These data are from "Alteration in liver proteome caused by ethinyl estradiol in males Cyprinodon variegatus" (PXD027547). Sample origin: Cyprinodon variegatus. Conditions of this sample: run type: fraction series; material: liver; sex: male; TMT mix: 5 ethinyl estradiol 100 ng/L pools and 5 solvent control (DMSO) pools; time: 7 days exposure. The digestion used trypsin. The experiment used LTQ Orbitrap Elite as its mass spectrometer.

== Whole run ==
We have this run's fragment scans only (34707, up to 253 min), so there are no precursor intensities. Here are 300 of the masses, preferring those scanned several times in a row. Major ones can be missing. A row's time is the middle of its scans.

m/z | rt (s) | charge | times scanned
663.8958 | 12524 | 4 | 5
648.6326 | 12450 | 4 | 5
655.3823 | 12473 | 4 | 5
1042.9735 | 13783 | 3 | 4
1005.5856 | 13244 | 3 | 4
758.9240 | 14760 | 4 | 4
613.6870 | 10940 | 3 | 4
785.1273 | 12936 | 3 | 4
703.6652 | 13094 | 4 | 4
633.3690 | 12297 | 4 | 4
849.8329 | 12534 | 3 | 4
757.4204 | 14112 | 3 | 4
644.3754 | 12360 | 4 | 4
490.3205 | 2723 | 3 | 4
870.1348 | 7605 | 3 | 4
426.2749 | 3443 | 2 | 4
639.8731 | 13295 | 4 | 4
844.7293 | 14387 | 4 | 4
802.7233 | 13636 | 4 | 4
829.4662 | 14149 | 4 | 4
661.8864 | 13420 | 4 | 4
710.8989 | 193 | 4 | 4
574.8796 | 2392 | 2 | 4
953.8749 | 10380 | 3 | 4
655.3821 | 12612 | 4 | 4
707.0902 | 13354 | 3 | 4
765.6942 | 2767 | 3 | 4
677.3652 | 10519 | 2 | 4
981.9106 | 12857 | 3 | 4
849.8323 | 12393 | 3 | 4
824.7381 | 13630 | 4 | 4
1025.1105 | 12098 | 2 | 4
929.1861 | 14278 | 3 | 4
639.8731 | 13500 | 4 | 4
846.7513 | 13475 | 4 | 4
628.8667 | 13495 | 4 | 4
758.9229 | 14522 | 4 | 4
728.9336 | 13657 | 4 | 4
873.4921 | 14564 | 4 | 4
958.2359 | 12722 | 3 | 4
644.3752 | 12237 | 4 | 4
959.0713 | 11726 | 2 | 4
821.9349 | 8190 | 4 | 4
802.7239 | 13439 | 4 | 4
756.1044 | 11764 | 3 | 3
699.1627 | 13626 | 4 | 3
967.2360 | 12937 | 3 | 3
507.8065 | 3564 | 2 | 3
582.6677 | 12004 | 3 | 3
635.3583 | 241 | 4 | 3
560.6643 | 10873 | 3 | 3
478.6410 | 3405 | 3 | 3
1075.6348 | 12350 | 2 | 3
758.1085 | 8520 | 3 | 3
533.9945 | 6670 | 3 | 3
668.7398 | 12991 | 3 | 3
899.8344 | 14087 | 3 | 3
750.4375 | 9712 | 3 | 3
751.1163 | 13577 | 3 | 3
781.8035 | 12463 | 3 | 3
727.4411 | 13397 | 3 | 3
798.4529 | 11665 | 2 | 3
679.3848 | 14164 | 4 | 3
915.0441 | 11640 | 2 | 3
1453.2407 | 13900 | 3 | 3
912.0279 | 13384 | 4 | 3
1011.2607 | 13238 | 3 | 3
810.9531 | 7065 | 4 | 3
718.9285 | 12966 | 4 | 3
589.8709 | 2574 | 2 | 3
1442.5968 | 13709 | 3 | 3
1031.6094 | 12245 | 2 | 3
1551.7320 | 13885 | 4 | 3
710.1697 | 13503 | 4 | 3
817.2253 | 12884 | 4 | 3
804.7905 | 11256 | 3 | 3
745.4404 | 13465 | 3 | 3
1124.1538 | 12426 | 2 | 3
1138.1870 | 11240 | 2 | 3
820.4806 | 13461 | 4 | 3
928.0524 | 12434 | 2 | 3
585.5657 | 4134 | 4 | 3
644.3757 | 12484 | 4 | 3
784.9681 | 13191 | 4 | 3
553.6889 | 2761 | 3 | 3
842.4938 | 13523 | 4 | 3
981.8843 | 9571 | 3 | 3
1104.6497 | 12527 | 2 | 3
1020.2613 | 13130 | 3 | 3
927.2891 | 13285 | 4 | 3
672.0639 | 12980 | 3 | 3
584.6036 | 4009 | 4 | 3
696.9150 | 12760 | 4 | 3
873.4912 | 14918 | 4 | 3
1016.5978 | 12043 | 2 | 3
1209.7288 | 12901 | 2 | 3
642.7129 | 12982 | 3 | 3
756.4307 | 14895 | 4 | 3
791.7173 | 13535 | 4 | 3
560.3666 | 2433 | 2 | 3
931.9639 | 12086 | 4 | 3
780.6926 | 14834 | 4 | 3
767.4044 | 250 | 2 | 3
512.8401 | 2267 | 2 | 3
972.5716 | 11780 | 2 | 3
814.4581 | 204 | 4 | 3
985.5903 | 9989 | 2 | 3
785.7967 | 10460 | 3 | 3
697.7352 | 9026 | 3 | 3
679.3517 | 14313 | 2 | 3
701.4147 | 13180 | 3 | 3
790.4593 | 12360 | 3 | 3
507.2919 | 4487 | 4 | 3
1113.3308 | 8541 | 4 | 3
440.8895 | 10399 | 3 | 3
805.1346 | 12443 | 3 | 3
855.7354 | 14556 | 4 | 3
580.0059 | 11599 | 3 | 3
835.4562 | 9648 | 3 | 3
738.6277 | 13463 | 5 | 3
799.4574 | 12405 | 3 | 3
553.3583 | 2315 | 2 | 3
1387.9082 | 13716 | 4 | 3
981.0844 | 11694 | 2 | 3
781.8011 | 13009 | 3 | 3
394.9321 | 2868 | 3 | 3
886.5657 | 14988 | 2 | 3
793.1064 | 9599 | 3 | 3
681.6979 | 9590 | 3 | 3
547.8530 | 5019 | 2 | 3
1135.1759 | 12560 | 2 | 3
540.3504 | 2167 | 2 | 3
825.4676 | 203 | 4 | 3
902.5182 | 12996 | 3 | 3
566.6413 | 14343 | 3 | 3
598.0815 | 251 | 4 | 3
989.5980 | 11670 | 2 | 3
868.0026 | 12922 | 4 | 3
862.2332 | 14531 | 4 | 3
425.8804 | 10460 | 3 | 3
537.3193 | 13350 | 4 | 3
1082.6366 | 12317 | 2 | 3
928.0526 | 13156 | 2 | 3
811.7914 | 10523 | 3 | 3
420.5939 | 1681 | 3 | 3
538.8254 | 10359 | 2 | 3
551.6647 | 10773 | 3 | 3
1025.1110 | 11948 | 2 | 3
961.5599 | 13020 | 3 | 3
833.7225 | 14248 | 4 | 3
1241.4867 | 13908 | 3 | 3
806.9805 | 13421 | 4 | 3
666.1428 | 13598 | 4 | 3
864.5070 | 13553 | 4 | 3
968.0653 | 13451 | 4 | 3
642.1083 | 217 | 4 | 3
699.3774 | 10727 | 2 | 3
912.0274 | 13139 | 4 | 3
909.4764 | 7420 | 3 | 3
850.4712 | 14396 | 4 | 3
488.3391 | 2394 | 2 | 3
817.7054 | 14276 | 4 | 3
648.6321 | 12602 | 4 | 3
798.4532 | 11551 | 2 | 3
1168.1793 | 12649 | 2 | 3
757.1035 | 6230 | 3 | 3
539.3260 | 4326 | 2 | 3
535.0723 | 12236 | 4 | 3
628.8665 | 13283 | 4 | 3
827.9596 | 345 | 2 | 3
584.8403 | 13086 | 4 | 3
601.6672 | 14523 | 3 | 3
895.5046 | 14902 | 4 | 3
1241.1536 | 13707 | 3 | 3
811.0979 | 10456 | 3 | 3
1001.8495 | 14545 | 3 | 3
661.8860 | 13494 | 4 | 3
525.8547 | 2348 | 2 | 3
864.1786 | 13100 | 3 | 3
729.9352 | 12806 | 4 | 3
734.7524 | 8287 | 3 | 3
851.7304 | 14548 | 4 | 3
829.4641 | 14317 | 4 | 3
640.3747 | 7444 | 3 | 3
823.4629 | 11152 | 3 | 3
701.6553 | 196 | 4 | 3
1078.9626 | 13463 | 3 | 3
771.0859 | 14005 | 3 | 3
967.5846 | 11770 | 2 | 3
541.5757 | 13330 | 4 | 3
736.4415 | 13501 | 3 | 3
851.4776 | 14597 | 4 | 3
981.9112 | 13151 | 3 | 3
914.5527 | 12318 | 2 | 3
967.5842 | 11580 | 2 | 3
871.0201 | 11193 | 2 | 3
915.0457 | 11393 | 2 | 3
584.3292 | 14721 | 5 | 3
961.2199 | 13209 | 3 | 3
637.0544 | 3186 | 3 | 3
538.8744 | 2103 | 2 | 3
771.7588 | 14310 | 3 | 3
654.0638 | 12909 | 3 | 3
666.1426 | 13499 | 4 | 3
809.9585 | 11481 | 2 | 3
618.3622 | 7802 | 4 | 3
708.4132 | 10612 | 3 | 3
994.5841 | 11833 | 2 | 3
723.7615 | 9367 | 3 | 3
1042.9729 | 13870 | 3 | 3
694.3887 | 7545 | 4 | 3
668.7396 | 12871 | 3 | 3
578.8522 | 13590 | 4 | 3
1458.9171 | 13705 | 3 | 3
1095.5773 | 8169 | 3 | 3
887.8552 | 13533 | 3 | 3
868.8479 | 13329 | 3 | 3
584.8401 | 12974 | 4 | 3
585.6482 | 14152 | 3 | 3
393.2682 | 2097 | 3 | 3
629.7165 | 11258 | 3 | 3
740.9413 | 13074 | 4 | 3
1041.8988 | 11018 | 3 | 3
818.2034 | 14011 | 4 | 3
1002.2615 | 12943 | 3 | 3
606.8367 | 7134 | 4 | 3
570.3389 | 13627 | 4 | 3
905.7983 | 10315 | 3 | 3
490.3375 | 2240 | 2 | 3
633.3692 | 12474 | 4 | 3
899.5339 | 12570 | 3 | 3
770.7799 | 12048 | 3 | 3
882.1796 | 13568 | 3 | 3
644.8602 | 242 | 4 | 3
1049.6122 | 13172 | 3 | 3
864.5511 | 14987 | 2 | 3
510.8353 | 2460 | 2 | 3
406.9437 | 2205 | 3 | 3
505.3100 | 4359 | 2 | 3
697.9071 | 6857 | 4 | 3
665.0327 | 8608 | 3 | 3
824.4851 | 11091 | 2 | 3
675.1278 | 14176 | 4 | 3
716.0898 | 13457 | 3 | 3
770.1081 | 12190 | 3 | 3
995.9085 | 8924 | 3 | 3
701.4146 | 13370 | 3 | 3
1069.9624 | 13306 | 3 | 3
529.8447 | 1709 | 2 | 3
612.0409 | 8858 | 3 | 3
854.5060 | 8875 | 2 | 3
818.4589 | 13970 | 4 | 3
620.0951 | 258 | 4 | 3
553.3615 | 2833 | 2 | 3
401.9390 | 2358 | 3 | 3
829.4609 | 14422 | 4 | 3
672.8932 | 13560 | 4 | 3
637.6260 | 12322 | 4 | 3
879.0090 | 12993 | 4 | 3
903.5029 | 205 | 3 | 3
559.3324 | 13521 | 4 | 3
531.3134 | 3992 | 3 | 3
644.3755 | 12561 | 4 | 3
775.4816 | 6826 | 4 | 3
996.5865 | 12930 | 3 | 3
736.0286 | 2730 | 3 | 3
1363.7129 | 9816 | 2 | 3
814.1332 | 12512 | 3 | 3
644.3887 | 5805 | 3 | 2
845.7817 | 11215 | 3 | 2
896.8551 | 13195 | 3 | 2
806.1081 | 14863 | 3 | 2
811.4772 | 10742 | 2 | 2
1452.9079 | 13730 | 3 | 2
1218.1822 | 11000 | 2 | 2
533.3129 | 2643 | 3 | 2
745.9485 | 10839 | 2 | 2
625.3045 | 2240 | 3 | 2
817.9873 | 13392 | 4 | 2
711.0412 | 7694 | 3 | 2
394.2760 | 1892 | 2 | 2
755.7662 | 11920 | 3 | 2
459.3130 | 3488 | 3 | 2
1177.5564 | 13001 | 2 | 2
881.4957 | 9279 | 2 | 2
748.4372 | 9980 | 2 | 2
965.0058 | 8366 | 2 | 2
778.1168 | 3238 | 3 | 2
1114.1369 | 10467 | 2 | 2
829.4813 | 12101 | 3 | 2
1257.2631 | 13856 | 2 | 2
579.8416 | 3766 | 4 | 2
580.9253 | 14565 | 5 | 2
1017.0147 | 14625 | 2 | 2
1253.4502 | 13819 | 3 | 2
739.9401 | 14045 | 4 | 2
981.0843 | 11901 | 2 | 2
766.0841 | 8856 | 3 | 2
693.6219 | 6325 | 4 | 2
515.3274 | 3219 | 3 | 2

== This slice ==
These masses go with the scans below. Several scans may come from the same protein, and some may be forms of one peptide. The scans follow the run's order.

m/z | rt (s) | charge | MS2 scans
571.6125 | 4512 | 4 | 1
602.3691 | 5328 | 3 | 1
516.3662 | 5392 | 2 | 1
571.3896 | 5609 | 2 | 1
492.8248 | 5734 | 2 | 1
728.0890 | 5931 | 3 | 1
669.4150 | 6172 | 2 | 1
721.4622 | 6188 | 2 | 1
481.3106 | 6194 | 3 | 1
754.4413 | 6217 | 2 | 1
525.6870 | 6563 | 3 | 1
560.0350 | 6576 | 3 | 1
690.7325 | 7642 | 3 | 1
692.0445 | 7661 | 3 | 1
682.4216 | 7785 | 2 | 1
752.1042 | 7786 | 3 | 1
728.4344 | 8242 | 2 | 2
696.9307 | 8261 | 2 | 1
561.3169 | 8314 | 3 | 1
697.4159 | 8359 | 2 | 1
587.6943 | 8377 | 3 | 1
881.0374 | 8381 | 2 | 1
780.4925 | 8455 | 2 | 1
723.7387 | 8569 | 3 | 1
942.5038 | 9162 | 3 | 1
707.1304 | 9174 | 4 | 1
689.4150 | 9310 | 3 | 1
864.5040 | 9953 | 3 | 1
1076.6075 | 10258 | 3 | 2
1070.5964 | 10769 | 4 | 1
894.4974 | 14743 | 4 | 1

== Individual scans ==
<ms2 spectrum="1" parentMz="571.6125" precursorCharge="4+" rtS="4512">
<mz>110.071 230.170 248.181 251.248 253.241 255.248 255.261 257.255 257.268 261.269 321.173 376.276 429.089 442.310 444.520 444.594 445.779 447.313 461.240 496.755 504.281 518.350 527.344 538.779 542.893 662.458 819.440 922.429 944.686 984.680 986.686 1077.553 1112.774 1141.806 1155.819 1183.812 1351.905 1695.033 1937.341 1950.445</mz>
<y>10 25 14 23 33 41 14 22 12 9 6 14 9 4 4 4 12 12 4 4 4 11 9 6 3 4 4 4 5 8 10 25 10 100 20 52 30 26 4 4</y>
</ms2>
Assignment: (tmt)-K(tmt)K(tmt)PAAPALDDAAAK(tmt)
Assignment confidence: near certain, 99%
Other possibilities: none in contention
Source protein: Si:ch211-107o10.3 (A0A3Q2D4U4)
Marked peaks: 230.17 -> intact tag, 376.28 -> y1, 447.31 -> y2, 518.35 -> y3, 527.34 -> b9^3+, 819.44 -> y6, 944.69 -> b2, 1112.77 -> b4, 1155.82 -> a5, 1183.81 -> b5, 1351.91 -> b7, 1695.03 -> b10

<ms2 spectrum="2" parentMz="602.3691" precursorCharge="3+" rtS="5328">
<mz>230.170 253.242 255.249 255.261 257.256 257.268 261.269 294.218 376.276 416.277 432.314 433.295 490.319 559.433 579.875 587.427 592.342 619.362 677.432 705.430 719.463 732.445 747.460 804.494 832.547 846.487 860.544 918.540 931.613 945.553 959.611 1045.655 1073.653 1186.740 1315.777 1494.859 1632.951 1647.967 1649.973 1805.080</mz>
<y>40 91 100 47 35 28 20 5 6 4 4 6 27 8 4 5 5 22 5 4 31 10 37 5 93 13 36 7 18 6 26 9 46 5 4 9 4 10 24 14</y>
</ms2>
Assignment: (tmt)-NMK(tmt)LQIEGGK(tmt)
Assignment confidence: very likely, 85%
Other possibilities: none in contention
Source protein: AIG1-type G domain-containing protein (A0A3Q2E315)
Marked peaks: 230.17 -> intact tag, 376.28 -> y1, 433.30 -> y2, 490.32 -> y3, 619.36 -> y4, 732.45 -> y5, 1045.66 -> a5, 1073.65 -> b5, 1186.74 -> b6, 1315.78 -> b7, 1805.08 -> precursor

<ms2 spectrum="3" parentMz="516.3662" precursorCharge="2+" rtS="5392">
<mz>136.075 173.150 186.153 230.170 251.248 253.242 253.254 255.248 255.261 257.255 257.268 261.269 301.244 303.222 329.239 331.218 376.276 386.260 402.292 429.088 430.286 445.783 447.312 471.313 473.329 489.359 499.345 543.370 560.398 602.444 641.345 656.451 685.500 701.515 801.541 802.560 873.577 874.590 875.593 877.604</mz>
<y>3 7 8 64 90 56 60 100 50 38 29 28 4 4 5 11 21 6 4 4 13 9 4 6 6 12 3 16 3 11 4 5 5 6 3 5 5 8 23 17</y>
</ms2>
Assignment: no peptide assigned

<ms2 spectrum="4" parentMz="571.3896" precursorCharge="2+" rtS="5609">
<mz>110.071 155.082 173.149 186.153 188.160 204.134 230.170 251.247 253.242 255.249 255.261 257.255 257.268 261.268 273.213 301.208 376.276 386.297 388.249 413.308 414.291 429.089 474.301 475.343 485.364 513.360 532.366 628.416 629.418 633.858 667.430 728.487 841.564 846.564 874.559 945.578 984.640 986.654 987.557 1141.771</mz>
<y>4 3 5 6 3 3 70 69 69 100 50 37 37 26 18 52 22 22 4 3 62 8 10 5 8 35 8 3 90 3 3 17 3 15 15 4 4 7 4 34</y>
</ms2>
Assignment: (tmt)-AIVPGVK(tmt)
Assignment confidence: near certain, 99%
Other possibilities: none in contention
Source protein: Endoplasmic reticulum membrane protein complex subunit 7 (A0A3Q2D870)
Marked peaks: 230.17 -> intact tag, 273.21 -> a1, 301.21 -> b1, 376.28 -> y1, 386.30 -> a2, 414.29 -> b2, 475.34 -> y2, 485.36 -> a3, 513.36 -> b3, 532.37 -> y3, 629.42 -> y4, 667.43 -> b5, 728.49 -> y5, 841.56 -> y6, 1141.77 -> precursor

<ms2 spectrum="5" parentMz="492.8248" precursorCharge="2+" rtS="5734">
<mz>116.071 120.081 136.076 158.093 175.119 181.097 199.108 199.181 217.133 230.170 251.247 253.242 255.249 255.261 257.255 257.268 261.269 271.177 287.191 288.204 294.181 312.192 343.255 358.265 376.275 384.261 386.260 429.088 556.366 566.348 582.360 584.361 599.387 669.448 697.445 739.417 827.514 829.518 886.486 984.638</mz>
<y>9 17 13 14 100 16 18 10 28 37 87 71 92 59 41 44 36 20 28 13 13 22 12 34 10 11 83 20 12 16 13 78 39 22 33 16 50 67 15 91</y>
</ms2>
Assignment: (tmt)-GVPTLLR
Assignment confidence: near certain, 98%
Other possibilities: none in contention
Source protein: Thioredoxin domain-containing protein 17 (A0A3Q2EDQ0)
Marked peaks: 158.09 -> y1-NH3, 175.12 -> y1, 230.17 -> intact tag, 271.18 -> y2-NH3, 287.19 -> b1, 288.20 -> y2, 294.18 -> int(PTL-H2O), 312.19 -> int(PTL), 358.27 -> a2, 384.26 -> y3-NH3, 386.26 -> b2, 556.37 -> a4, 566.35 -> b4-H2O, 582.36 -> y5-NH3, 584.36 -> b4, 599.39 -> y5, 669.45 -> a5, 697.45 -> b5, 984.64 -> precursor

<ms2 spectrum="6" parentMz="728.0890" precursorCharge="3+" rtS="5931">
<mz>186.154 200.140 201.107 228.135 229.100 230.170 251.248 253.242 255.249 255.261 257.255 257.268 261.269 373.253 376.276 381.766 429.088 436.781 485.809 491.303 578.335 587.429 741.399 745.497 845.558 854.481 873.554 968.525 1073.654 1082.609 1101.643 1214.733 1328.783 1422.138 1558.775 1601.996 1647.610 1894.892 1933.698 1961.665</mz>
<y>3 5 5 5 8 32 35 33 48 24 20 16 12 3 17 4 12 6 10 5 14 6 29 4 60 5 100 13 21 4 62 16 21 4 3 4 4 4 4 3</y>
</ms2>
Assignment: (tmt)-K(tmt)TGQPMINIYSDK(tmt)
Assignment confidence: near certain, 99%
Other possibilities: none in contention
Source protein: RNA-binding protein FUS-like (A0A3Q2FN76)
Marked peaks: 200.14 -> int(IN-CO), 201.11 -> int(PM-CO), 228.14 -> int(IN), 229.10 -> int(PM), 230.17 -> intact tag, 373.25 -> b3^2+, 376.28 -> y1, 485.81 -> b5^2+, 491.30 -> y2, 578.34 -> y3, 587.43 -> b1, 741.40 -> y4, 745.50 -> b3, 845.56 -> a4, 854.48 -> y5, 873.55 -> b4, 968.53 -> y6, 1073.65 -> a6, 1101.64 -> b6, 1214.73 -> b7, 1328.78 -> b8

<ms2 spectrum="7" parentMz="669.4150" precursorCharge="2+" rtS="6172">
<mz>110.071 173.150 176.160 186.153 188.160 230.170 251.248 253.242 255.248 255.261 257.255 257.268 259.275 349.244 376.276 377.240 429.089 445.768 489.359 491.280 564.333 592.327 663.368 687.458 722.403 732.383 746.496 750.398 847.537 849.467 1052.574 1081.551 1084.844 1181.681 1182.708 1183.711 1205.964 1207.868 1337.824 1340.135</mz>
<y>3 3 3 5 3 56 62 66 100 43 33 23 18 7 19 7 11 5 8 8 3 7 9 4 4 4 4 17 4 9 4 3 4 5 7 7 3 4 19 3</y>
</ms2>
Assignment: (tmt)-FNTASVIK(tmt)
Assignment confidence: near certain, 99%
Other possibilities: none in contention
Source protein: 116 kDa U5 small nuclear ribonucleoprotein component (A0A3Q2CWU7)
Marked peaks: 230.17 -> intact tag, 349.24 -> a1, 376.28 -> y1, 377.24 -> b1, 489.36 -> y2, 491.28 -> b2, 564.33 -> a3, 592.33 -> b3, 663.37 -> b4, 722.40 -> a5, 732.38 -> b5-H2O, 746.50 -> y5, 750.40 -> b5, 847.54 -> y6, 849.47 -> b6, 1337.82 -> precursor

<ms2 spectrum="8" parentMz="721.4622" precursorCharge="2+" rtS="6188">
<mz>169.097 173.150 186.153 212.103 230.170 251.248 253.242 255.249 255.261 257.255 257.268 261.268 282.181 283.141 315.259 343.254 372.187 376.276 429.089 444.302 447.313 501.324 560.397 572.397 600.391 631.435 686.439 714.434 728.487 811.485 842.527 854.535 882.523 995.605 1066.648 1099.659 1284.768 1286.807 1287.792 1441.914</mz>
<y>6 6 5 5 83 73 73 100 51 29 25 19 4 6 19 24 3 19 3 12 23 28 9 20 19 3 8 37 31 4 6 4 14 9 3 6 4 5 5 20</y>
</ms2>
Assignment: (tmt)-LTGVNPAIAK(tmt)
Assignment confidence: near certain, 99%
Other possibilities: none in contention
Source protein: Uncharacterized protein (A0A3Q2G637)
Marked peaks: 230.17 -> intact tag, 282.18 -> int(PAI), 283.14 -> int(NPA), 315.26 -> a1, 343.25 -> b1, 372.19 -> int(TGVN), 376.28 -> y1, 444.30 -> b2, 447.31 -> y2, 501.32 -> b3, 560.40 -> y3, 572.40 -> a4, 600.39 -> b4, 631.44 -> y4, 686.44 -> a5, 714.43 -> b5, 728.49 -> y5, 811.49 -> b6, 842.53 -> y6, 854.54 -> a7, 882.52 -> b7, 995.61 -> b8, 1066.65 -> b9, 1099.66 -> y9, 1441.91 -> precursor

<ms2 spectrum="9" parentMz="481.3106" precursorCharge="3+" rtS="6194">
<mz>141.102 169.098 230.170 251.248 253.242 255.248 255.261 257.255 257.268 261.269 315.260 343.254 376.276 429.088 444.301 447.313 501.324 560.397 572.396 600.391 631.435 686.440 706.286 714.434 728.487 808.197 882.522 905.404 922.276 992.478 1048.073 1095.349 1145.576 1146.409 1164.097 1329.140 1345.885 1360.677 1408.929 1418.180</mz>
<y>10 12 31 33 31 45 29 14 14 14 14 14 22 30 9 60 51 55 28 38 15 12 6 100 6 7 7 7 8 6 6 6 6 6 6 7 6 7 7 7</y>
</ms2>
The same neutral mass as scan 8, at another charge and at about the same time. The peaks in common include scan 8's b4, b5, b7, y1, y2, y3, y4 and y5.
Assignment: (tmt)-LTGVNPAIAK(tmt)
Assignment confidence: near certain, 99%
Other possibilities: none in contention
Source protein: Uncharacterized protein (A0A3Q2G637)
Marked peaks: 141.10 -> int(PA-CO), 169.10 -> int(PA), 230.17 -> intact tag, 315.26 -> a1, 343.25 -> b1, 376.28 -> y1, 444.30 -> b2, 447.31 -> y2, 501.32 -> b3, 560.40 -> y3, 572.40 -> a4, 600.39 -> b4, 631.44 -> y4, 686.44 -> a5, 714.43 -> b5, 728.49 -> y5, 882.52 -> b7

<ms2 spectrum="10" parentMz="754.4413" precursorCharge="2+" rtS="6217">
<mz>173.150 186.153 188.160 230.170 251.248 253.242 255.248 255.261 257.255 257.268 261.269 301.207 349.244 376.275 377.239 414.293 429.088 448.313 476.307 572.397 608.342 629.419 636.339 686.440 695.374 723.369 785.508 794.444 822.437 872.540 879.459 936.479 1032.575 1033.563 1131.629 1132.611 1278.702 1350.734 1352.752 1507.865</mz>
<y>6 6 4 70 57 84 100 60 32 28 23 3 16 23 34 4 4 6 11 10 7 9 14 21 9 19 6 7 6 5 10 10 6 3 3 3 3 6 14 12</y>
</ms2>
Assignment: (tmt)-FVC(cam)SVGGPVK(tmt)
Assignment confidence: near certain, 99%
Other possibilities: none in contention
Source protein: Ketimine reductase mu-crystallin (A0A3Q2G1J1)
Marked peaks: 230.17 -> intact tag, 349.24 -> a1, 376.28 -> y1, 377.24 -> b1, 448.31 -> a2, 476.31 -> b2, 572.40 -> y3, 608.34 -> a3, 629.42 -> y4, 636.34 -> b3, 686.44 -> y5, 695.37 -> a4, 723.37 -> b4, 785.51 -> y6, 794.44 -> a5, 822.44 -> b5, 872.54 -> y7, 879.46 -> b6, 936.48 -> b7, 1032.58 -> y8, 1131.63 -> y9, 1132.61 -> b9, 1507.87 -> precursor

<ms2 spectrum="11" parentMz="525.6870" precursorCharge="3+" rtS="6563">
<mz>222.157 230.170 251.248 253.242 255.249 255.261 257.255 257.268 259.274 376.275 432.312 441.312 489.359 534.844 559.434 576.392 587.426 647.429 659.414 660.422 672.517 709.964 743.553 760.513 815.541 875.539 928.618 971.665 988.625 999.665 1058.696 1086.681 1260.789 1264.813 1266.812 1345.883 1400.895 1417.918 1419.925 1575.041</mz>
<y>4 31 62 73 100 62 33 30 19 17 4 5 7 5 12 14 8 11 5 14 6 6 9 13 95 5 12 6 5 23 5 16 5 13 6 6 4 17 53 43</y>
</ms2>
Assignment: (tmt)-K(tmt)LDLASLK(tmt)
Assignment confidence: near certain, 99%
Other possibilities: none in contention
Source protein: Si:ch211-107o10.3 (A0A3Q2D4U4)
Marked peaks: 230.17 -> intact tag, 376.28 -> y1, 489.36 -> y2, 534.84 -> b6-H2O^2+, 559.43 -> a1, 576.39 -> y3, 587.43 -> b1, 647.43 -> y4, 672.52 -> a2, 760.51 -> y5, 815.54 -> b3, 875.54 -> y6, 928.62 -> b4, 971.67 -> a5, 988.63 -> y7, 999.67 -> b5, 1058.70 -> a6, 1086.68 -> b6, 1575.04 -> precursor

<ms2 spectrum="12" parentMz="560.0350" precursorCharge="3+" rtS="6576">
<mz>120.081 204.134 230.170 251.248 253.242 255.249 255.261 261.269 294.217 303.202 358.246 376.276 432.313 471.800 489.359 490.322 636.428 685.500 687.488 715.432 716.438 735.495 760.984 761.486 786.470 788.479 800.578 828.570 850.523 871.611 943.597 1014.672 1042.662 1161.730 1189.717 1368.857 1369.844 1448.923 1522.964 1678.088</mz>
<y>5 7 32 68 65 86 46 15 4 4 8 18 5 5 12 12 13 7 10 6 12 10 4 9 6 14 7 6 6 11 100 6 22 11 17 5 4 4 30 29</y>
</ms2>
Assignment: (tmt)-K(tmt)QIDFVLK(tmt)
Assignment confidence: likely, 75%
Other possibilities: (tmt)-K(tmt)QIDVFLK(tmt) (long shot, 20%)
Two adjacent residues could be the other way round.
Source protein: Src kinase-associated phosphoprotein 2 (A0A3Q2E2T0), if the peptide is right
Marked peaks for the first candidate: 120.08 -> imm F, 230.17 -> intact tag, 294.22 -> b1^2+, 358.25 -> b2^2+, 376.28 -> y1, 489.36 -> y2, 687.49 -> a2, 735.50 -> y4, 800.58 -> a3, 828.57 -> b3, 850.52 -> y5, 943.60 -> b4, 1678.09 -> precursor

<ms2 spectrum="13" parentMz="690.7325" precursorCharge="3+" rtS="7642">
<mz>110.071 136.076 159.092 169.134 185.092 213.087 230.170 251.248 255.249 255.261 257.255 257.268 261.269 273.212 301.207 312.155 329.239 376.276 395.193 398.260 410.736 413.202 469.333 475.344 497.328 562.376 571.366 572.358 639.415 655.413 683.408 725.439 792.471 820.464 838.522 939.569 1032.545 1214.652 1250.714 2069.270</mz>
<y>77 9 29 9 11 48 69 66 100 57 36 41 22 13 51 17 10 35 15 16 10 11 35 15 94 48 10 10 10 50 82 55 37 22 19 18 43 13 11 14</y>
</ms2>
Assignment: (tmt)-APVWHPDVTLYSVK(tmt)
Assignment confidence: near certain, 99%
Other possibilities: none in contention
Source protein: Thimet oligopeptidase (A0A3Q2CY70)
Marked peaks: 110.07 -> imm H, 136.08 -> imm Y, 159.09 -> imm W, 185.09 -> int(PD-CO), 213.09 -> int(PD), 230.17 -> intact tag, 273.21 -> a1, 301.21 -> b1, 312.16 -> int(PDV), 376.28 -> y1, 398.26 -> b2, 410.74 -> b5^2+, 413.20 -> int(PDVT), 469.33 -> a3, 475.34 -> y2, 497.33 -> b3, 562.38 -> y3, 655.41 -> a4, 683.41 -> b4, 725.44 -> y4, 792.47 -> a5, 820.46 -> b5, 838.52 -> y5, 939.57 -> y6, 1032.55 -> b7, 1214.65 -> b9-H2O, 1250.71 -> y9

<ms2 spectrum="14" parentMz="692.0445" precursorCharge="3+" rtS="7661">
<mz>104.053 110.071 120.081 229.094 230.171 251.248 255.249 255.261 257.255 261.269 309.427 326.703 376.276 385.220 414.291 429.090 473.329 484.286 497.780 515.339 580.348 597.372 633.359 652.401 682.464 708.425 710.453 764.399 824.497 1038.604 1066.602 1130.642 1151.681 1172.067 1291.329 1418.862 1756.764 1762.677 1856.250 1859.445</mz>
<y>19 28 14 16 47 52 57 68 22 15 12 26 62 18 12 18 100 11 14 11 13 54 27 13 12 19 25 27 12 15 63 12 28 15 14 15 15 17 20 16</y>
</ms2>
Assignment: RLDVLINNAGIMMC(cam)PK(tmt)
Assignment confidence: near certain, 99%
Other possibilities: none in contention
Source protein: Si:ch211-107o10.3 (A0A3Q2D4U4)
Marked peaks: 104.05 -> imm M, 229.09 -> int(NN), 230.17 -> intact tag, 376.28 -> y1, 385.22 -> b3, 473.33 -> y2, 484.29 -> b4, 580.35 -> b5-NH3, 597.37 -> b5, 633.36 -> y3, 682.46 -> a6, 710.45 -> b6, 764.40 -> y4, 824.50 -> b7, 1038.60 -> a10, 1066.60 -> b10

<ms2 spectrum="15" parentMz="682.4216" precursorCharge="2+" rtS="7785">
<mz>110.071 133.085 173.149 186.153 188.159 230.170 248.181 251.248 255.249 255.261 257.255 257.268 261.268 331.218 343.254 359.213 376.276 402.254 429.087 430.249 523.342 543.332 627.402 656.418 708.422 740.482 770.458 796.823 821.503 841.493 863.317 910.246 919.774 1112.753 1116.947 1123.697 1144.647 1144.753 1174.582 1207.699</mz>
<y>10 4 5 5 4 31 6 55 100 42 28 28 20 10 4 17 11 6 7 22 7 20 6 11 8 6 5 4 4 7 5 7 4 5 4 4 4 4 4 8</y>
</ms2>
Assignment: (tmt)-EALLNAFK(tmt)
Assignment confidence: near certain, 99%
Other possibilities: none in contention
Source protein: [Pyruvate dehydrogenase [acetyl-transferring]]-phosphatase 1, mitochondrial (A0A3Q2DYL0)
Marked peaks: 230.17 -> intact tag, 331.22 -> a1, 359.21 -> b1, 376.28 -> y1, 402.25 -> a2, 430.25 -> b2, 523.34 -> y2, 543.33 -> b3, 656.42 -> b4, 708.42 -> y4, 770.46 -> b5, 821.50 -> y5, 841.49 -> b6

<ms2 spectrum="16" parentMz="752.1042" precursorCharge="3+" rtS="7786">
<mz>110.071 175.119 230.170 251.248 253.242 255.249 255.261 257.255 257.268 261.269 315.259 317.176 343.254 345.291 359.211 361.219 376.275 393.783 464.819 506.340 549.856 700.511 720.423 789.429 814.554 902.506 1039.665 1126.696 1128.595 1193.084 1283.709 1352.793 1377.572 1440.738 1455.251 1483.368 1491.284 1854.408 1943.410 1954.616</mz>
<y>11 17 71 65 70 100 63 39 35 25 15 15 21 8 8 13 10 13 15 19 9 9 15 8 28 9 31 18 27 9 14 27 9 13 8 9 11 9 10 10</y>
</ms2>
Assignment: (tmt)-LK(tmt)NPQSPELWLESVR
Assignment confidence: near certain, 99%
Other possibilities: none in contention
Source protein: Pre-mRNA-processing factor 6 (A0A3Q2E2N6)
Marked peaks: 175.12 -> y1, 230.17 -> intact tag, 315.26 -> a1, 343.25 -> b1, 361.22 -> y3, 700.51 -> b2, 789.43 -> y6, 814.55 -> b3, 902.51 -> y7, 1039.67 -> b5, 1126.70 -> b6, 1128.60 -> y9, 1352.79 -> b8, 1440.74 -> y12

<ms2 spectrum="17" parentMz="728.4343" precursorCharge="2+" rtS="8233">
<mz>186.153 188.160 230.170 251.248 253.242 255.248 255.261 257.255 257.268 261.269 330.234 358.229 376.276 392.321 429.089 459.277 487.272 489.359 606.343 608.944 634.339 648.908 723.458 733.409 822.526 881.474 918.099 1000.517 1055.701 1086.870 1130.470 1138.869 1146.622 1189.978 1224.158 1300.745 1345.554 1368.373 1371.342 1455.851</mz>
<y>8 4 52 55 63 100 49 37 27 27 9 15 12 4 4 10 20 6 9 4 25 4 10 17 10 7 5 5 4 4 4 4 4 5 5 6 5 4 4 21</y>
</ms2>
Assignment: (tmt)-QEFVFSLK(tmt)
Assignment confidence: near certain, 99%
Other possibilities: none in contention
Source protein: Vesicle-fusing ATPase (A0A3Q2FJQ8)
Marked peaks: 230.17 -> intact tag, 330.23 -> a1, 358.23 -> b1, 376.28 -> y1, 459.28 -> a2, 487.27 -> b2, 489.36 -> y2, 606.34 -> a3, 634.34 -> b3, 723.46 -> y4, 733.41 -> b4, 822.53 -> y5

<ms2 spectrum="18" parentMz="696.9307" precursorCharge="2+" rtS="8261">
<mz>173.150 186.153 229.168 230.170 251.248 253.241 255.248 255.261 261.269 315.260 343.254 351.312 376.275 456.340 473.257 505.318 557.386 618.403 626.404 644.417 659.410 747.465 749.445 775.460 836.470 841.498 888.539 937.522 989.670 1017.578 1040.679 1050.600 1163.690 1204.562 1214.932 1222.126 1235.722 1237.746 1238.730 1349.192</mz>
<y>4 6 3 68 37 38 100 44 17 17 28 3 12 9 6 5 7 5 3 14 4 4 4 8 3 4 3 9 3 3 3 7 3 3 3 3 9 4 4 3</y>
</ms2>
Assignment: (tmt)-LITSMLEK(tmt)
Assignment confidence: near certain, 99%
Other possibilities: none in contention
Source protein: UDP-glucuronosyltransferase (A0A3Q2EBN2)
Marked peaks: 230.17 -> intact tag, 315.26 -> a1, 343.25 -> b1, 376.28 -> y1, 456.34 -> b2, 505.32 -> y2, 557.39 -> b3, 618.40 -> y3, 626.40 -> b4-H2O, 644.42 -> b4, 747.47 -> a5, 749.45 -> y4, 775.46 -> b5, 836.47 -> y5, 888.54 -> b6, 937.52 -> y6, 1017.58 -> b7, 1050.60 -> y7

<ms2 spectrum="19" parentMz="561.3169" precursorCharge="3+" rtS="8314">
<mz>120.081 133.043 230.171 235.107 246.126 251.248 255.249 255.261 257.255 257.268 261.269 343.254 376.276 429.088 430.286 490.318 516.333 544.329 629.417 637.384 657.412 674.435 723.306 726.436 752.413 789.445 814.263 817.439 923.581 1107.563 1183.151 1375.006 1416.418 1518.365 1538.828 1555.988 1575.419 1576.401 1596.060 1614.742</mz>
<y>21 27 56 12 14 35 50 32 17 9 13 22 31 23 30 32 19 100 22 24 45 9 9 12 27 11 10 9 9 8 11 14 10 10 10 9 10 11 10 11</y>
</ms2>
Assignment: (tmt)-LSNLC(cam)IDFNK(tmt)
Assignment confidence: near certain, 99%
Other possibilities: none in contention
Source protein: Thimet oligopeptidase (A0A3Q2CY70)
Marked peaks: 120.08 -> imm F, 133.04 -> imm C(cam), 230.17 -> intact tag, 343.25 -> b1, 376.28 -> y1, 430.29 -> b2, 490.32 -> y2, 516.33 -> a3, 544.33 -> b3, 629.42 -> a4, 637.38 -> y3, 657.41 -> b4, 752.41 -> y4, 789.45 -> a5, 817.44 -> b5

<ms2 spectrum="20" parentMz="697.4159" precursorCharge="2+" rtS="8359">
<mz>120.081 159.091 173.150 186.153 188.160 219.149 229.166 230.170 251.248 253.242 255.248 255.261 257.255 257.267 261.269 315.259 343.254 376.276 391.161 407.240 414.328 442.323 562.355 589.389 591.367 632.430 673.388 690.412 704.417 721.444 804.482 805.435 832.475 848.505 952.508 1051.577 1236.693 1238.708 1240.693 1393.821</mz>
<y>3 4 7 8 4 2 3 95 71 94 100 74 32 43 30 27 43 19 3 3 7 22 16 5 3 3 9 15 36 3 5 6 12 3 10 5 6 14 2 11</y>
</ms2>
Assignment: (tmt)-LVFDQWK(tmt)
Assignment confidence: near certain, 99%
Other possibilities: none in contention
Source protein: Ketimine reductase mu-crystallin (A0A3Q2G1J1)
Marked peaks: 120.08 -> imm F, 159.09 -> imm W, 230.17 -> intact tag, 315.26 -> a1, 343.25 -> b1, 376.28 -> y1, 391.16 -> int(FDQ), 414.33 -> a2, 442.32 -> b2, 562.36 -> y2, 589.39 -> b3, 673.39 -> y3-NH3, 690.41 -> y3, 704.42 -> b4, 804.48 -> a5, 805.44 -> y4, 832.48 -> b5, 952.51 -> y5, 1051.58 -> y6, 1393.82 -> precursor

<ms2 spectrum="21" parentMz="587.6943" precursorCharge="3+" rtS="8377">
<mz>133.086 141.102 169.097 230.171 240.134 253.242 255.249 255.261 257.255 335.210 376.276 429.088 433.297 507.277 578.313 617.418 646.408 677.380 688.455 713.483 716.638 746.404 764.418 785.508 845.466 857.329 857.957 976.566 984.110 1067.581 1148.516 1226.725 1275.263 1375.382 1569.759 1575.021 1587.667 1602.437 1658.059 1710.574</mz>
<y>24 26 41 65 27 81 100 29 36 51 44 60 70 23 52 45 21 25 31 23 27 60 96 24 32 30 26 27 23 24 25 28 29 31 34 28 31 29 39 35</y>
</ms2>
Assignment: (tmt)-YNAVSVLPAALGK(tmt)
Assignment confidence: near certain, 99%
Other possibilities: none in contention
Source protein: Prostamide/prostaglandin F synthase (A0A3Q2E1X1)
Marked peaks: 230.17 -> intact tag, 240.13 -> int(PAA), 376.28 -> y1, 433.30 -> y2, 507.28 -> b2, 578.31 -> b3, 617.42 -> y4, 677.38 -> b4, 688.46 -> y5, 746.40 -> b5-H2O, 764.42 -> b5, 785.51 -> y6, 845.47 -> b6-H2O, 976.57 -> b7

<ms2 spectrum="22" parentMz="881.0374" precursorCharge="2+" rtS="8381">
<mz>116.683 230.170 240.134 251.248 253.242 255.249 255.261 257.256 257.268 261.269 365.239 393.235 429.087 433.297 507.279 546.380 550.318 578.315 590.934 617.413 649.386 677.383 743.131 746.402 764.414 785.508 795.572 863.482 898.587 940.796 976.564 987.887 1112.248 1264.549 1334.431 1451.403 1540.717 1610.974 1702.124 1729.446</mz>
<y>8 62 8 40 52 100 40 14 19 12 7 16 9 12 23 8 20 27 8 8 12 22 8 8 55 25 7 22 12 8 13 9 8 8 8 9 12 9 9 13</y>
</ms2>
The same neutral mass as scan 21, at another charge and at about the same time. Recurring here: that scan's b2, b3, b4, b5, b7, y2, y4 and y6.
Assignment: (tmt)-YNAVSVLPAALGK(tmt)
Assignment confidence: near certain, 99%
Other possibilities: none in contention
Source protein: Prostamide/prostaglandin F synthase (A0A3Q2E1X1)
Marked peaks: 230.17 -> intact tag, 240.13 -> int(PAA), 365.24 -> a1, 393.24 -> b1, 433.30 -> y2, 507.28 -> b2, 546.38 -> y3, 550.32 -> a3, 578.32 -> b3, 617.41 -> y4, 649.39 -> a4, 677.38 -> b4, 746.40 -> b5-H2O, 764.41 -> b5, 785.51 -> y6, 863.48 -> b6, 898.59 -> y7, 976.56 -> b7

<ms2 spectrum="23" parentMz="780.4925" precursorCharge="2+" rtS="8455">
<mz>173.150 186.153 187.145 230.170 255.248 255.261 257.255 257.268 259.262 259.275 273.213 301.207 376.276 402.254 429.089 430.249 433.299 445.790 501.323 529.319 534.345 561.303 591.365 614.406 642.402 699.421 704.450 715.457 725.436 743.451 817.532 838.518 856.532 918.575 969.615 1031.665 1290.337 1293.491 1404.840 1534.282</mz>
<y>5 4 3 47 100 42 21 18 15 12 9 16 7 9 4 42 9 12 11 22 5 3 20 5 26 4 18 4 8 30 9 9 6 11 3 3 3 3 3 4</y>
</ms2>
Assignment: (tmt)-AEVLTILGTGK(tmt)
Assignment confidence: near certain, 99%
Other possibilities: none in contention
Source protein: Ketimine reductase mu-crystallin (A0A3Q2G1J1)
Marked peaks: 230.17 -> intact tag, 273.21 -> a1, 301.21 -> b1, 376.28 -> y1, 402.25 -> a2, 430.25 -> b2, 433.30 -> y2, 501.32 -> a3, 529.32 -> b3, 534.35 -> y3, 591.37 -> y4, 614.41 -> a4, 642.40 -> b4, 704.45 -> y5, 715.46 -> a5, 725.44 -> b5-H2O, 743.45 -> b5, 817.53 -> y6, 838.52 -> b6-H2O, 856.53 -> b6, 918.58 -> y7, 969.62 -> b7, 1031.67 -> y8

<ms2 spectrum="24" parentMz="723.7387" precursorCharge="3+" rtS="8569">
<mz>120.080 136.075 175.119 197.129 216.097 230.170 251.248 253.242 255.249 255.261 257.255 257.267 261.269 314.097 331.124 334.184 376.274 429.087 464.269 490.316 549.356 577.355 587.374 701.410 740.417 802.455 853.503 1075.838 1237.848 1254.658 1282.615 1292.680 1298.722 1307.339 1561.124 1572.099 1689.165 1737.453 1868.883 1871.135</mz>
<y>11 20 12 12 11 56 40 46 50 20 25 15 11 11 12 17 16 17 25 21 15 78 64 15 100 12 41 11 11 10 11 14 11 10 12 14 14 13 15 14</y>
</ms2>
Assignment: (tmt)-SFIYLSQDALTNPNK(tmt)
Assignment confidence: near certain, 99%
Other possibilities: none in contention
Source protein: ARB2 cotranscriptional regulator A (A0A3Q2FKW6)
Marked peaks: 120.08 -> imm F, 136.08 -> imm Y, 216.10 -> int(SQ), 230.17 -> intact tag, 331.12 -> int(SQD), 376.27 -> y1, 464.27 -> b2, 490.32 -> y2, 549.36 -> a3, 577.36 -> b3, 587.37 -> y3, 701.41 -> y4, 740.42 -> b4, 802.46 -> y5, 853.50 -> b5, 1254.66 -> b9

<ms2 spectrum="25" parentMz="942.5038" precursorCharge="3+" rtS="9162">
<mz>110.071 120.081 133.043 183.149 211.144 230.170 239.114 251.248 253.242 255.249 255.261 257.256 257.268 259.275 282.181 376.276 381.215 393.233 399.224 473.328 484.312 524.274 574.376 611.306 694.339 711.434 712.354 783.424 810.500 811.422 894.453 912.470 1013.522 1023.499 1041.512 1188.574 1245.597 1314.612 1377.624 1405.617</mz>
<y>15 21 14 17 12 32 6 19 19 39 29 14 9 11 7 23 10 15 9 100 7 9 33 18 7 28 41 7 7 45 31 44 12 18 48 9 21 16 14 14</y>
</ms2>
Assignment: (tmt)-YMSTVTEFGC(cam)VPISTLVHTPK(tmt)
Assignment confidence: near certain, 99%
Other possibilities: none in contention
Source protein: Ependymin-2-like (A0A3Q2FR96)
Marked peaks: 110.07 -> imm H, 120.08 -> imm F, 133.04 -> imm C(cam), 183.15 -> int(PI-CO), 211.14 -> int(PI), 230.17 -> intact tag, 239.11 -> int(HT), 376.28 -> y1, 393.23 -> b1, 399.22 -> int(PIST), 473.33 -> y2, 524.27 -> b2, 574.38 -> y3, 611.31 -> b3, 694.34 -> b4-H2O, 711.43 -> y4, 712.35 -> b4, 783.42 -> a5, 810.50 -> y5, 811.42 -> b5, 894.45 -> b6-H2O, 912.47 -> b6, 1013.52 -> a7, 1023.50 -> b7-H2O, 1041.51 -> b7, 1188.57 -> b8, 1245.60 -> b9

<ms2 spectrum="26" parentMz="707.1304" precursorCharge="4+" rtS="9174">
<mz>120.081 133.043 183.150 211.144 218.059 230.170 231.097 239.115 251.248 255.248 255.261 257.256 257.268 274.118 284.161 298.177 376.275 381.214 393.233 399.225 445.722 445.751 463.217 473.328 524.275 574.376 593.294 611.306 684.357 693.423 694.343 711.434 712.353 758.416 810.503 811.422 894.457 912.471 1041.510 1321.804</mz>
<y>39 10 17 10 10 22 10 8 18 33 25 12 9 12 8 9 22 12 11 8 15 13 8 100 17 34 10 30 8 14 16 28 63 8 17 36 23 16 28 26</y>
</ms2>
The same neutral mass as scan 25, at another charge and at about the same time. Shared peaks include scan 25's b5, b6, b7, y1, y2, y3, y4 and y5.
Assignment: (tmt)-YMSTVTEFGC(cam)VPISTLVHTPK(tmt)
Assignment confidence: near certain, 99%
Other possibilities: none in contention
Source protein: Ependymin-2-like (A0A3Q2FR96)
Marked peaks: 120.08 -> imm F, 133.04 -> imm C(cam), 183.15 -> int(PI-CO), 211.14 -> int(PI), 218.06 -> int(GC(cam)), 230.17 -> intact tag, 231.10 -> int(TE), 239.12 -> int(HT), 298.18 -> int(PIS), 376.28 -> y1, 393.23 -> b1, 399.23 -> int(PIST), 473.33 -> y2, 524.28 -> b2, 574.38 -> y3, 593.29 -> b3-H2O, 611.31 -> b3, 684.36 -> a4, 693.42 -> y4-H2O, 694.34 -> b4-H2O, 711.43 -> y4, 712.35 -> b4, 810.50 -> y5, 811.42 -> b5, 894.46 -> b6-H2O, 912.47 -> b6, 1041.51 -> b7, 1321.80 -> y10

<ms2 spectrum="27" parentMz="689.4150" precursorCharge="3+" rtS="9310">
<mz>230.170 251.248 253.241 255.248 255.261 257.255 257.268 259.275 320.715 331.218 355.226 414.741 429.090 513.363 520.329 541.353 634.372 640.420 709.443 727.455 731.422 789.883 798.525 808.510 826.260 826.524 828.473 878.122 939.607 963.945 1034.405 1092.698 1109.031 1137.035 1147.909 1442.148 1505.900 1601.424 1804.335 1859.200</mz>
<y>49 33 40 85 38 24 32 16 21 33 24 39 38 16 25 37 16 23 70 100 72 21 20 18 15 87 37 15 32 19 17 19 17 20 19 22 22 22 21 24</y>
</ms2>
Assignment: (tmt)-TPLVSVLLEGPPNSGK(tmt)
Assignment confidence: near certain, 99%
Other possibilities: none in contention
Source protein: Vesicle-fusing ATPase (A0A3Q2FJQ8)
Marked peaks: 230.17 -> intact tag, 331.22 -> b1, 414.74 -> y6^2+, 513.36 -> a3, 520.33 -> y3, 541.35 -> b3, 634.37 -> y4, 640.42 -> b4, 709.44 -> b5-H2O, 727.46 -> b5, 731.42 -> y5, 798.53 -> a6, 808.51 -> b6-H2O, 826.52 -> b6, 828.47 -> y6, 939.61 -> b7

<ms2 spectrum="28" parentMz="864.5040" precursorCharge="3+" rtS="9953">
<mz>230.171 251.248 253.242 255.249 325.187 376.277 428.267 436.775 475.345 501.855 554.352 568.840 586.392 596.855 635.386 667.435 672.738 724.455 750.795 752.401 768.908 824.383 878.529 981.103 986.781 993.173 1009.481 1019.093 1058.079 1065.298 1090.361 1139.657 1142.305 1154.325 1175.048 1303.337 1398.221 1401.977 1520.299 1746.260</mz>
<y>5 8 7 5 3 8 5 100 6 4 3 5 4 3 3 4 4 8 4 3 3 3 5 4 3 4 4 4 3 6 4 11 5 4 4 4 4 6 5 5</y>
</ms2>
Assignment: (tmt)-VPQLGPGLGISGFPPENNLVK(tmt)
Assignment confidence: very likely, 90%
Other possibilities: none in contention
Source protein: Complement factor H-related protein 5-like (A0A3Q2EAN1)
Marked peaks: 230.17 -> intact tag, 376.28 -> y1, 475.35 -> y2, 554.35 -> b3, 667.44 -> b4, 724.46 -> b5, 878.53 -> b7, 1139.66 -> y8

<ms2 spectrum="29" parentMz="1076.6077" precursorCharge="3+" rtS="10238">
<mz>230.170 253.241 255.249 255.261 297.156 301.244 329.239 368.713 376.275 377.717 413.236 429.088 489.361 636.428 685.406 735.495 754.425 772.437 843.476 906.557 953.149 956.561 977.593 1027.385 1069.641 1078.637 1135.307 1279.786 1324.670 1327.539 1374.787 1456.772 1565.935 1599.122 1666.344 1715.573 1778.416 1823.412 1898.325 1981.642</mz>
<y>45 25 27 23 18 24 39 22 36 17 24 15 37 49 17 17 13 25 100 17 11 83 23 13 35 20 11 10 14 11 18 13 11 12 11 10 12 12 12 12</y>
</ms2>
Assignment: (tmt)-VPSATSAIITNDGIGINPAQTAGNVFLK(tmt)
Assignment confidence: near certain, 99%
Other possibilities: none in contention
Source protein: Ubiquitin-fold modifier 1 (A0A3Q2CQR9)
Marked peaks: 230.17 -> intact tag, 297.16 -> int(PAQ), 301.24 -> a1, 329.24 -> b1, 376.28 -> y1, 489.36 -> y2, 636.43 -> y3, 685.41 -> b5, 735.50 -> y4, 754.43 -> b6-H2O, 772.44 -> b6, 843.48 -> b7, 906.56 -> y6, 956.56 -> b8, 977.59 -> y7, 1069.64 -> b9, 1078.64 -> y8, 1374.79 -> y11, 1456.77 -> b13

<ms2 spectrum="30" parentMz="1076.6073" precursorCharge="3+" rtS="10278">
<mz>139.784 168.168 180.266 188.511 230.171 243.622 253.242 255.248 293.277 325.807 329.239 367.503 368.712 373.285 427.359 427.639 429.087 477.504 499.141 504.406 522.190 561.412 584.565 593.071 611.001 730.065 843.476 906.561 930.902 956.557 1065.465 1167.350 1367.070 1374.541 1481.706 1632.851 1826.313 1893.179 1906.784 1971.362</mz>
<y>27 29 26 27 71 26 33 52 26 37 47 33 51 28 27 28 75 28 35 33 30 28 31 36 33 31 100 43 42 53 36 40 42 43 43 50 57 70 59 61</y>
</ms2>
Same precursor as scan 29. Shared peaks include scan 29's b1, b7, b8 and y6.
Assignment: (tmt)-VPSATSAIITNDGIGINPAQTAGNVFLK(tmt)
Assignment confidence: toss-up, 60%
Other possibilities: none in contention
Source protein: Ubiquitin-fold modifier 1 (A0A3Q2CQR9), if the peptide is right
Marked peaks: 230.17 -> intact tag, 329.24 -> b1, 843.48 -> b7, 906.56 -> y6, 956.56 -> b8

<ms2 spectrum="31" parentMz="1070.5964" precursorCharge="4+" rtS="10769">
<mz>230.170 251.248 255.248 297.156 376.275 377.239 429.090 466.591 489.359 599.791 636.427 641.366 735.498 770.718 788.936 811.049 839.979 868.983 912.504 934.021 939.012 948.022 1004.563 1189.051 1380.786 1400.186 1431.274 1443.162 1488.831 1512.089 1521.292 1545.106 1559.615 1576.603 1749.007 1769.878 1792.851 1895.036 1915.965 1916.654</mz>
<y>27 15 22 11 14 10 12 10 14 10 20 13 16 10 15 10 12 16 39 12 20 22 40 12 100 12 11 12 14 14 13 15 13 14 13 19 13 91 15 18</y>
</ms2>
Compared with scan 29, this peptide measures about 1051.56 Da heavier. Recurring here: scan 29's y1, y2, y3 and y4. Shifted by that mass: that scan's b1 to 1380.79 (b8 here), b7 to 1895.04 (b14 here).
Assignment: (tmt)-FAAEEFK(tmt)VPSATSAIITNDGIGINPAQTAGNVFLK(tmt)
Assignment confidence: very likely, 90%
Other possibilities: none in contention
Source protein: Ubiquitin-fold modifier 1 (A0A3Q2CQR9)
Marked peaks: 230.17 -> intact tag, 297.16 -> int(PAQ), 376.28 -> y1, 377.24 -> b1, 489.36 -> y2, 636.43 -> y3, 641.37 -> b7^2+, 735.50 -> y4, 868.98 -> b12^2+, 912.50 -> b13^2+, 939.01 -> b14-H2O^2+, 948.02 -> b14^2+, 1004.56 -> b15^2+, 1380.79 -> b8, 1488.83 -> y12, 1895.04 -> b14

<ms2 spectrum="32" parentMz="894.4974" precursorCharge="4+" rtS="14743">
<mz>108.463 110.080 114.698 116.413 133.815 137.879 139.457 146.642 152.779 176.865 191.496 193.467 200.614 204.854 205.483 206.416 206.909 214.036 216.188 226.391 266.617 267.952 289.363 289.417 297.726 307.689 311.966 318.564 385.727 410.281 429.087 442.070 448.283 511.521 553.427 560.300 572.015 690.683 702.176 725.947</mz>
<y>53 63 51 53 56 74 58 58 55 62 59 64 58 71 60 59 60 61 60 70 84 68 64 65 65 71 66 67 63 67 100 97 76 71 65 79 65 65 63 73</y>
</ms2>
Assignment: (tmt)-AFDVC(cam)VSALLALRSYHINVVSRFITVPAAR
Assignment confidence: toss-up, 55%
Other possibilities: none in contention
Source protein: Indoleamine 2,3-dioxygenase 1 (A0A3Q2CRU4), if the peptide is right
Marked peaks: 307.69 -> y6^2+, 448.28 -> b2

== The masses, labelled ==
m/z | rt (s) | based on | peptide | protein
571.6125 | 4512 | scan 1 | (tmt)-K(tmt)K(tmt)PAAPALDDAAAK(tmt) | Si:ch211-107o10.3 (A0A3Q2D4U4)
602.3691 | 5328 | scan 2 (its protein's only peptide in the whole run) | (tmt)-NMK(tmt)LQIEGGK(tmt) | AIG1-type G domain-containing protein (A0A3Q2E315) (rests on one peptide)
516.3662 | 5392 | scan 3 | no label | -
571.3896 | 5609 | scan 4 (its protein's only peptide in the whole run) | (tmt)-AIVPGVK(tmt) | Endoplasmic reticulum membrane protein complex subunit 7 (A0A3Q2D870) (rests on one peptide)
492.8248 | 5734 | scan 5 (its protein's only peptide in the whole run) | (tmt)-GVPTLLR | Thioredoxin domain-containing protein 17 (A0A3Q2EDQ0) (rests on one peptide)
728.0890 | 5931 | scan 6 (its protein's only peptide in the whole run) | (tmt)-K(tmt)TGQPMINIYSDK(tmt) | RNA-binding protein FUS-like (A0A3Q2FN76) (rests on one peptide)
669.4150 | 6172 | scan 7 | (tmt)-FNTASVIK(tmt) | 116 kDa U5 small nuclear ribonucleoprotein component (A0A3Q2CWU7)
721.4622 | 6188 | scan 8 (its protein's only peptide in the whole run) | (tmt)-LTGVNPAIAK(tmt) | Uncharacterized protein (A0A3Q2G637) (rests on one peptide)
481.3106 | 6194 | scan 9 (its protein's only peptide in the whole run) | (tmt)-LTGVNPAIAK(tmt) | Uncharacterized protein (A0A3Q2G637) (rests on one peptide)
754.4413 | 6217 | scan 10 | (tmt)-FVC(cam)SVGGPVK(tmt) | Ketimine reductase mu-crystallin (A0A3Q2G1J1)
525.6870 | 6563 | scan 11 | (tmt)-K(tmt)LDLASLK(tmt) | Si:ch211-107o10.3 (A0A3Q2D4U4)
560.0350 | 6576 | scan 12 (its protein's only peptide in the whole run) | (tmt)-K(tmt)QIDFVLK(tmt) (uncertain) | Src kinase-associated phosphoprotein 2 (A0A3Q2E2T0), if the peptide is right (rests on one peptide)
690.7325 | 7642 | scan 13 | (tmt)-APVWHPDVTLYSVK(tmt) | Thimet oligopeptidase (A0A3Q2CY70)
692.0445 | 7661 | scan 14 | RLDVLINNAGIMMC(cam)PK(tmt) | Si:ch211-107o10.3 (A0A3Q2D4U4)
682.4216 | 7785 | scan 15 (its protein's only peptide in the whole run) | (tmt)-EALLNAFK(tmt) | [Pyruvate dehydrogenase [acetyl-transferring]]-phosphatase 1, mitochondrial (A0A3Q2DYL0) (rests on one peptide)
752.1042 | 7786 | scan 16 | (tmt)-LK(tmt)NPQSPELWLESVR | Pre-mRNA-processing factor 6 (A0A3Q2E2N6)
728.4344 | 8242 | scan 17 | (tmt)-QEFVFSLK(tmt) | Vesicle-fusing ATPase (A0A3Q2FJQ8)
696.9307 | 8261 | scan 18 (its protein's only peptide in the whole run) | (tmt)-LITSMLEK(tmt) | UDP-glucuronosyltransferase (A0A3Q2EBN2) (rests on one peptide)
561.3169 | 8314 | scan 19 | (tmt)-LSNLC(cam)IDFNK(tmt) | Thimet oligopeptidase (A0A3Q2CY70)
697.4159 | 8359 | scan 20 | (tmt)-LVFDQWK(tmt) | Ketimine reductase mu-crystallin (A0A3Q2G1J1)
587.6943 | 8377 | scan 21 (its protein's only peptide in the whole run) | (tmt)-YNAVSVLPAALGK(tmt) | Prostamide/prostaglandin F synthase (A0A3Q2E1X1) (rests on one peptide)
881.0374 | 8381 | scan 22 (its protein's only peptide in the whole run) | (tmt)-YNAVSVLPAALGK(tmt) | Prostamide/prostaglandin F synthase (A0A3Q2E1X1) (rests on one peptide)
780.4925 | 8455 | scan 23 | (tmt)-AEVLTILGTGK(tmt) | Ketimine reductase mu-crystallin (A0A3Q2G1J1)
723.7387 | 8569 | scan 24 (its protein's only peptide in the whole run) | (tmt)-SFIYLSQDALTNPNK(tmt) | ARB2 cotranscriptional regulator A (A0A3Q2FKW6) (rests on one peptide)
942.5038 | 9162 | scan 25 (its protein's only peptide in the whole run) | (tmt)-YMSTVTEFGC(cam)VPISTLVHTPK(tmt) | Ependymin-2-like (A0A3Q2FR96) (rests on one peptide)
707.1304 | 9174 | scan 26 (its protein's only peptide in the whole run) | (tmt)-YMSTVTEFGC(cam)VPISTLVHTPK(tmt) | Ependymin-2-like (A0A3Q2FR96) (rests on one peptide)
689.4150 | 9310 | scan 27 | (tmt)-TPLVSVLLEGPPNSGK(tmt) | Vesicle-fusing ATPase (A0A3Q2FJQ8)
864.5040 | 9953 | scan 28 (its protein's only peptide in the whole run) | (tmt)-VPQLGPGLGISGFPPENNLVK(tmt) | Complement factor H-related protein 5-like (A0A3Q2EAN1) (rests on one peptide)
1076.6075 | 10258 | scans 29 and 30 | (tmt)-VPSATSAIITNDGIGINPAQTAGNVFLK(tmt) | Ubiquitin-fold modifier 1 (A0A3Q2CQR9)
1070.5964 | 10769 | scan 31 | (tmt)-FAAEEFK(tmt)VPSATSAIITNDGIGINPAQTAGNVFLK(tmt) | Ubiquitin-fold modifier 1 (A0A3Q2CQR9)
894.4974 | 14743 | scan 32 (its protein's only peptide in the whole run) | (tmt)-AFDVC(cam)VSALLALRSYHINVVSRFITVPAAR (uncertain) | Indoleamine 2,3-dioxygenase 1 (A0A3Q2CRU4), if the peptide is right (rests on one peptide)

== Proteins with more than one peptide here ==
- Scans 1, 11 and 14: 3 peptides of Si:ch211-107o10.3 (A0A3Q2D4U4). These scans cover residues 29-36, 51-66 and 226-239 of its 252 residues.
- Scans 10, 20 and 23: 3 peptides of Ketimine reductase mu-crystallin (A0A3Q2G1J1). These scans cover residues 107-117, 148-157 and 276-282 of its 287 residues.
- Scans 13 and 19: 2 peptides of Thimet oligopeptidase (A0A3Q2CY70). These scans cover residues 168-177 and 383-396 of its 685 residues.
- Scans 17 and 27: 2 peptides of Vesicle-fusing ATPase (A0A3Q2FJQ8). These scans cover residues 42-49 and 534-549 of its 746 residues.
- Scans 29 and 31: 2 peptides of Ubiquitin-fold modifier 1 (A0A3Q2CQR9). These scans cover residues 35-69 of its 87 residues. Scan 30 may belong here too.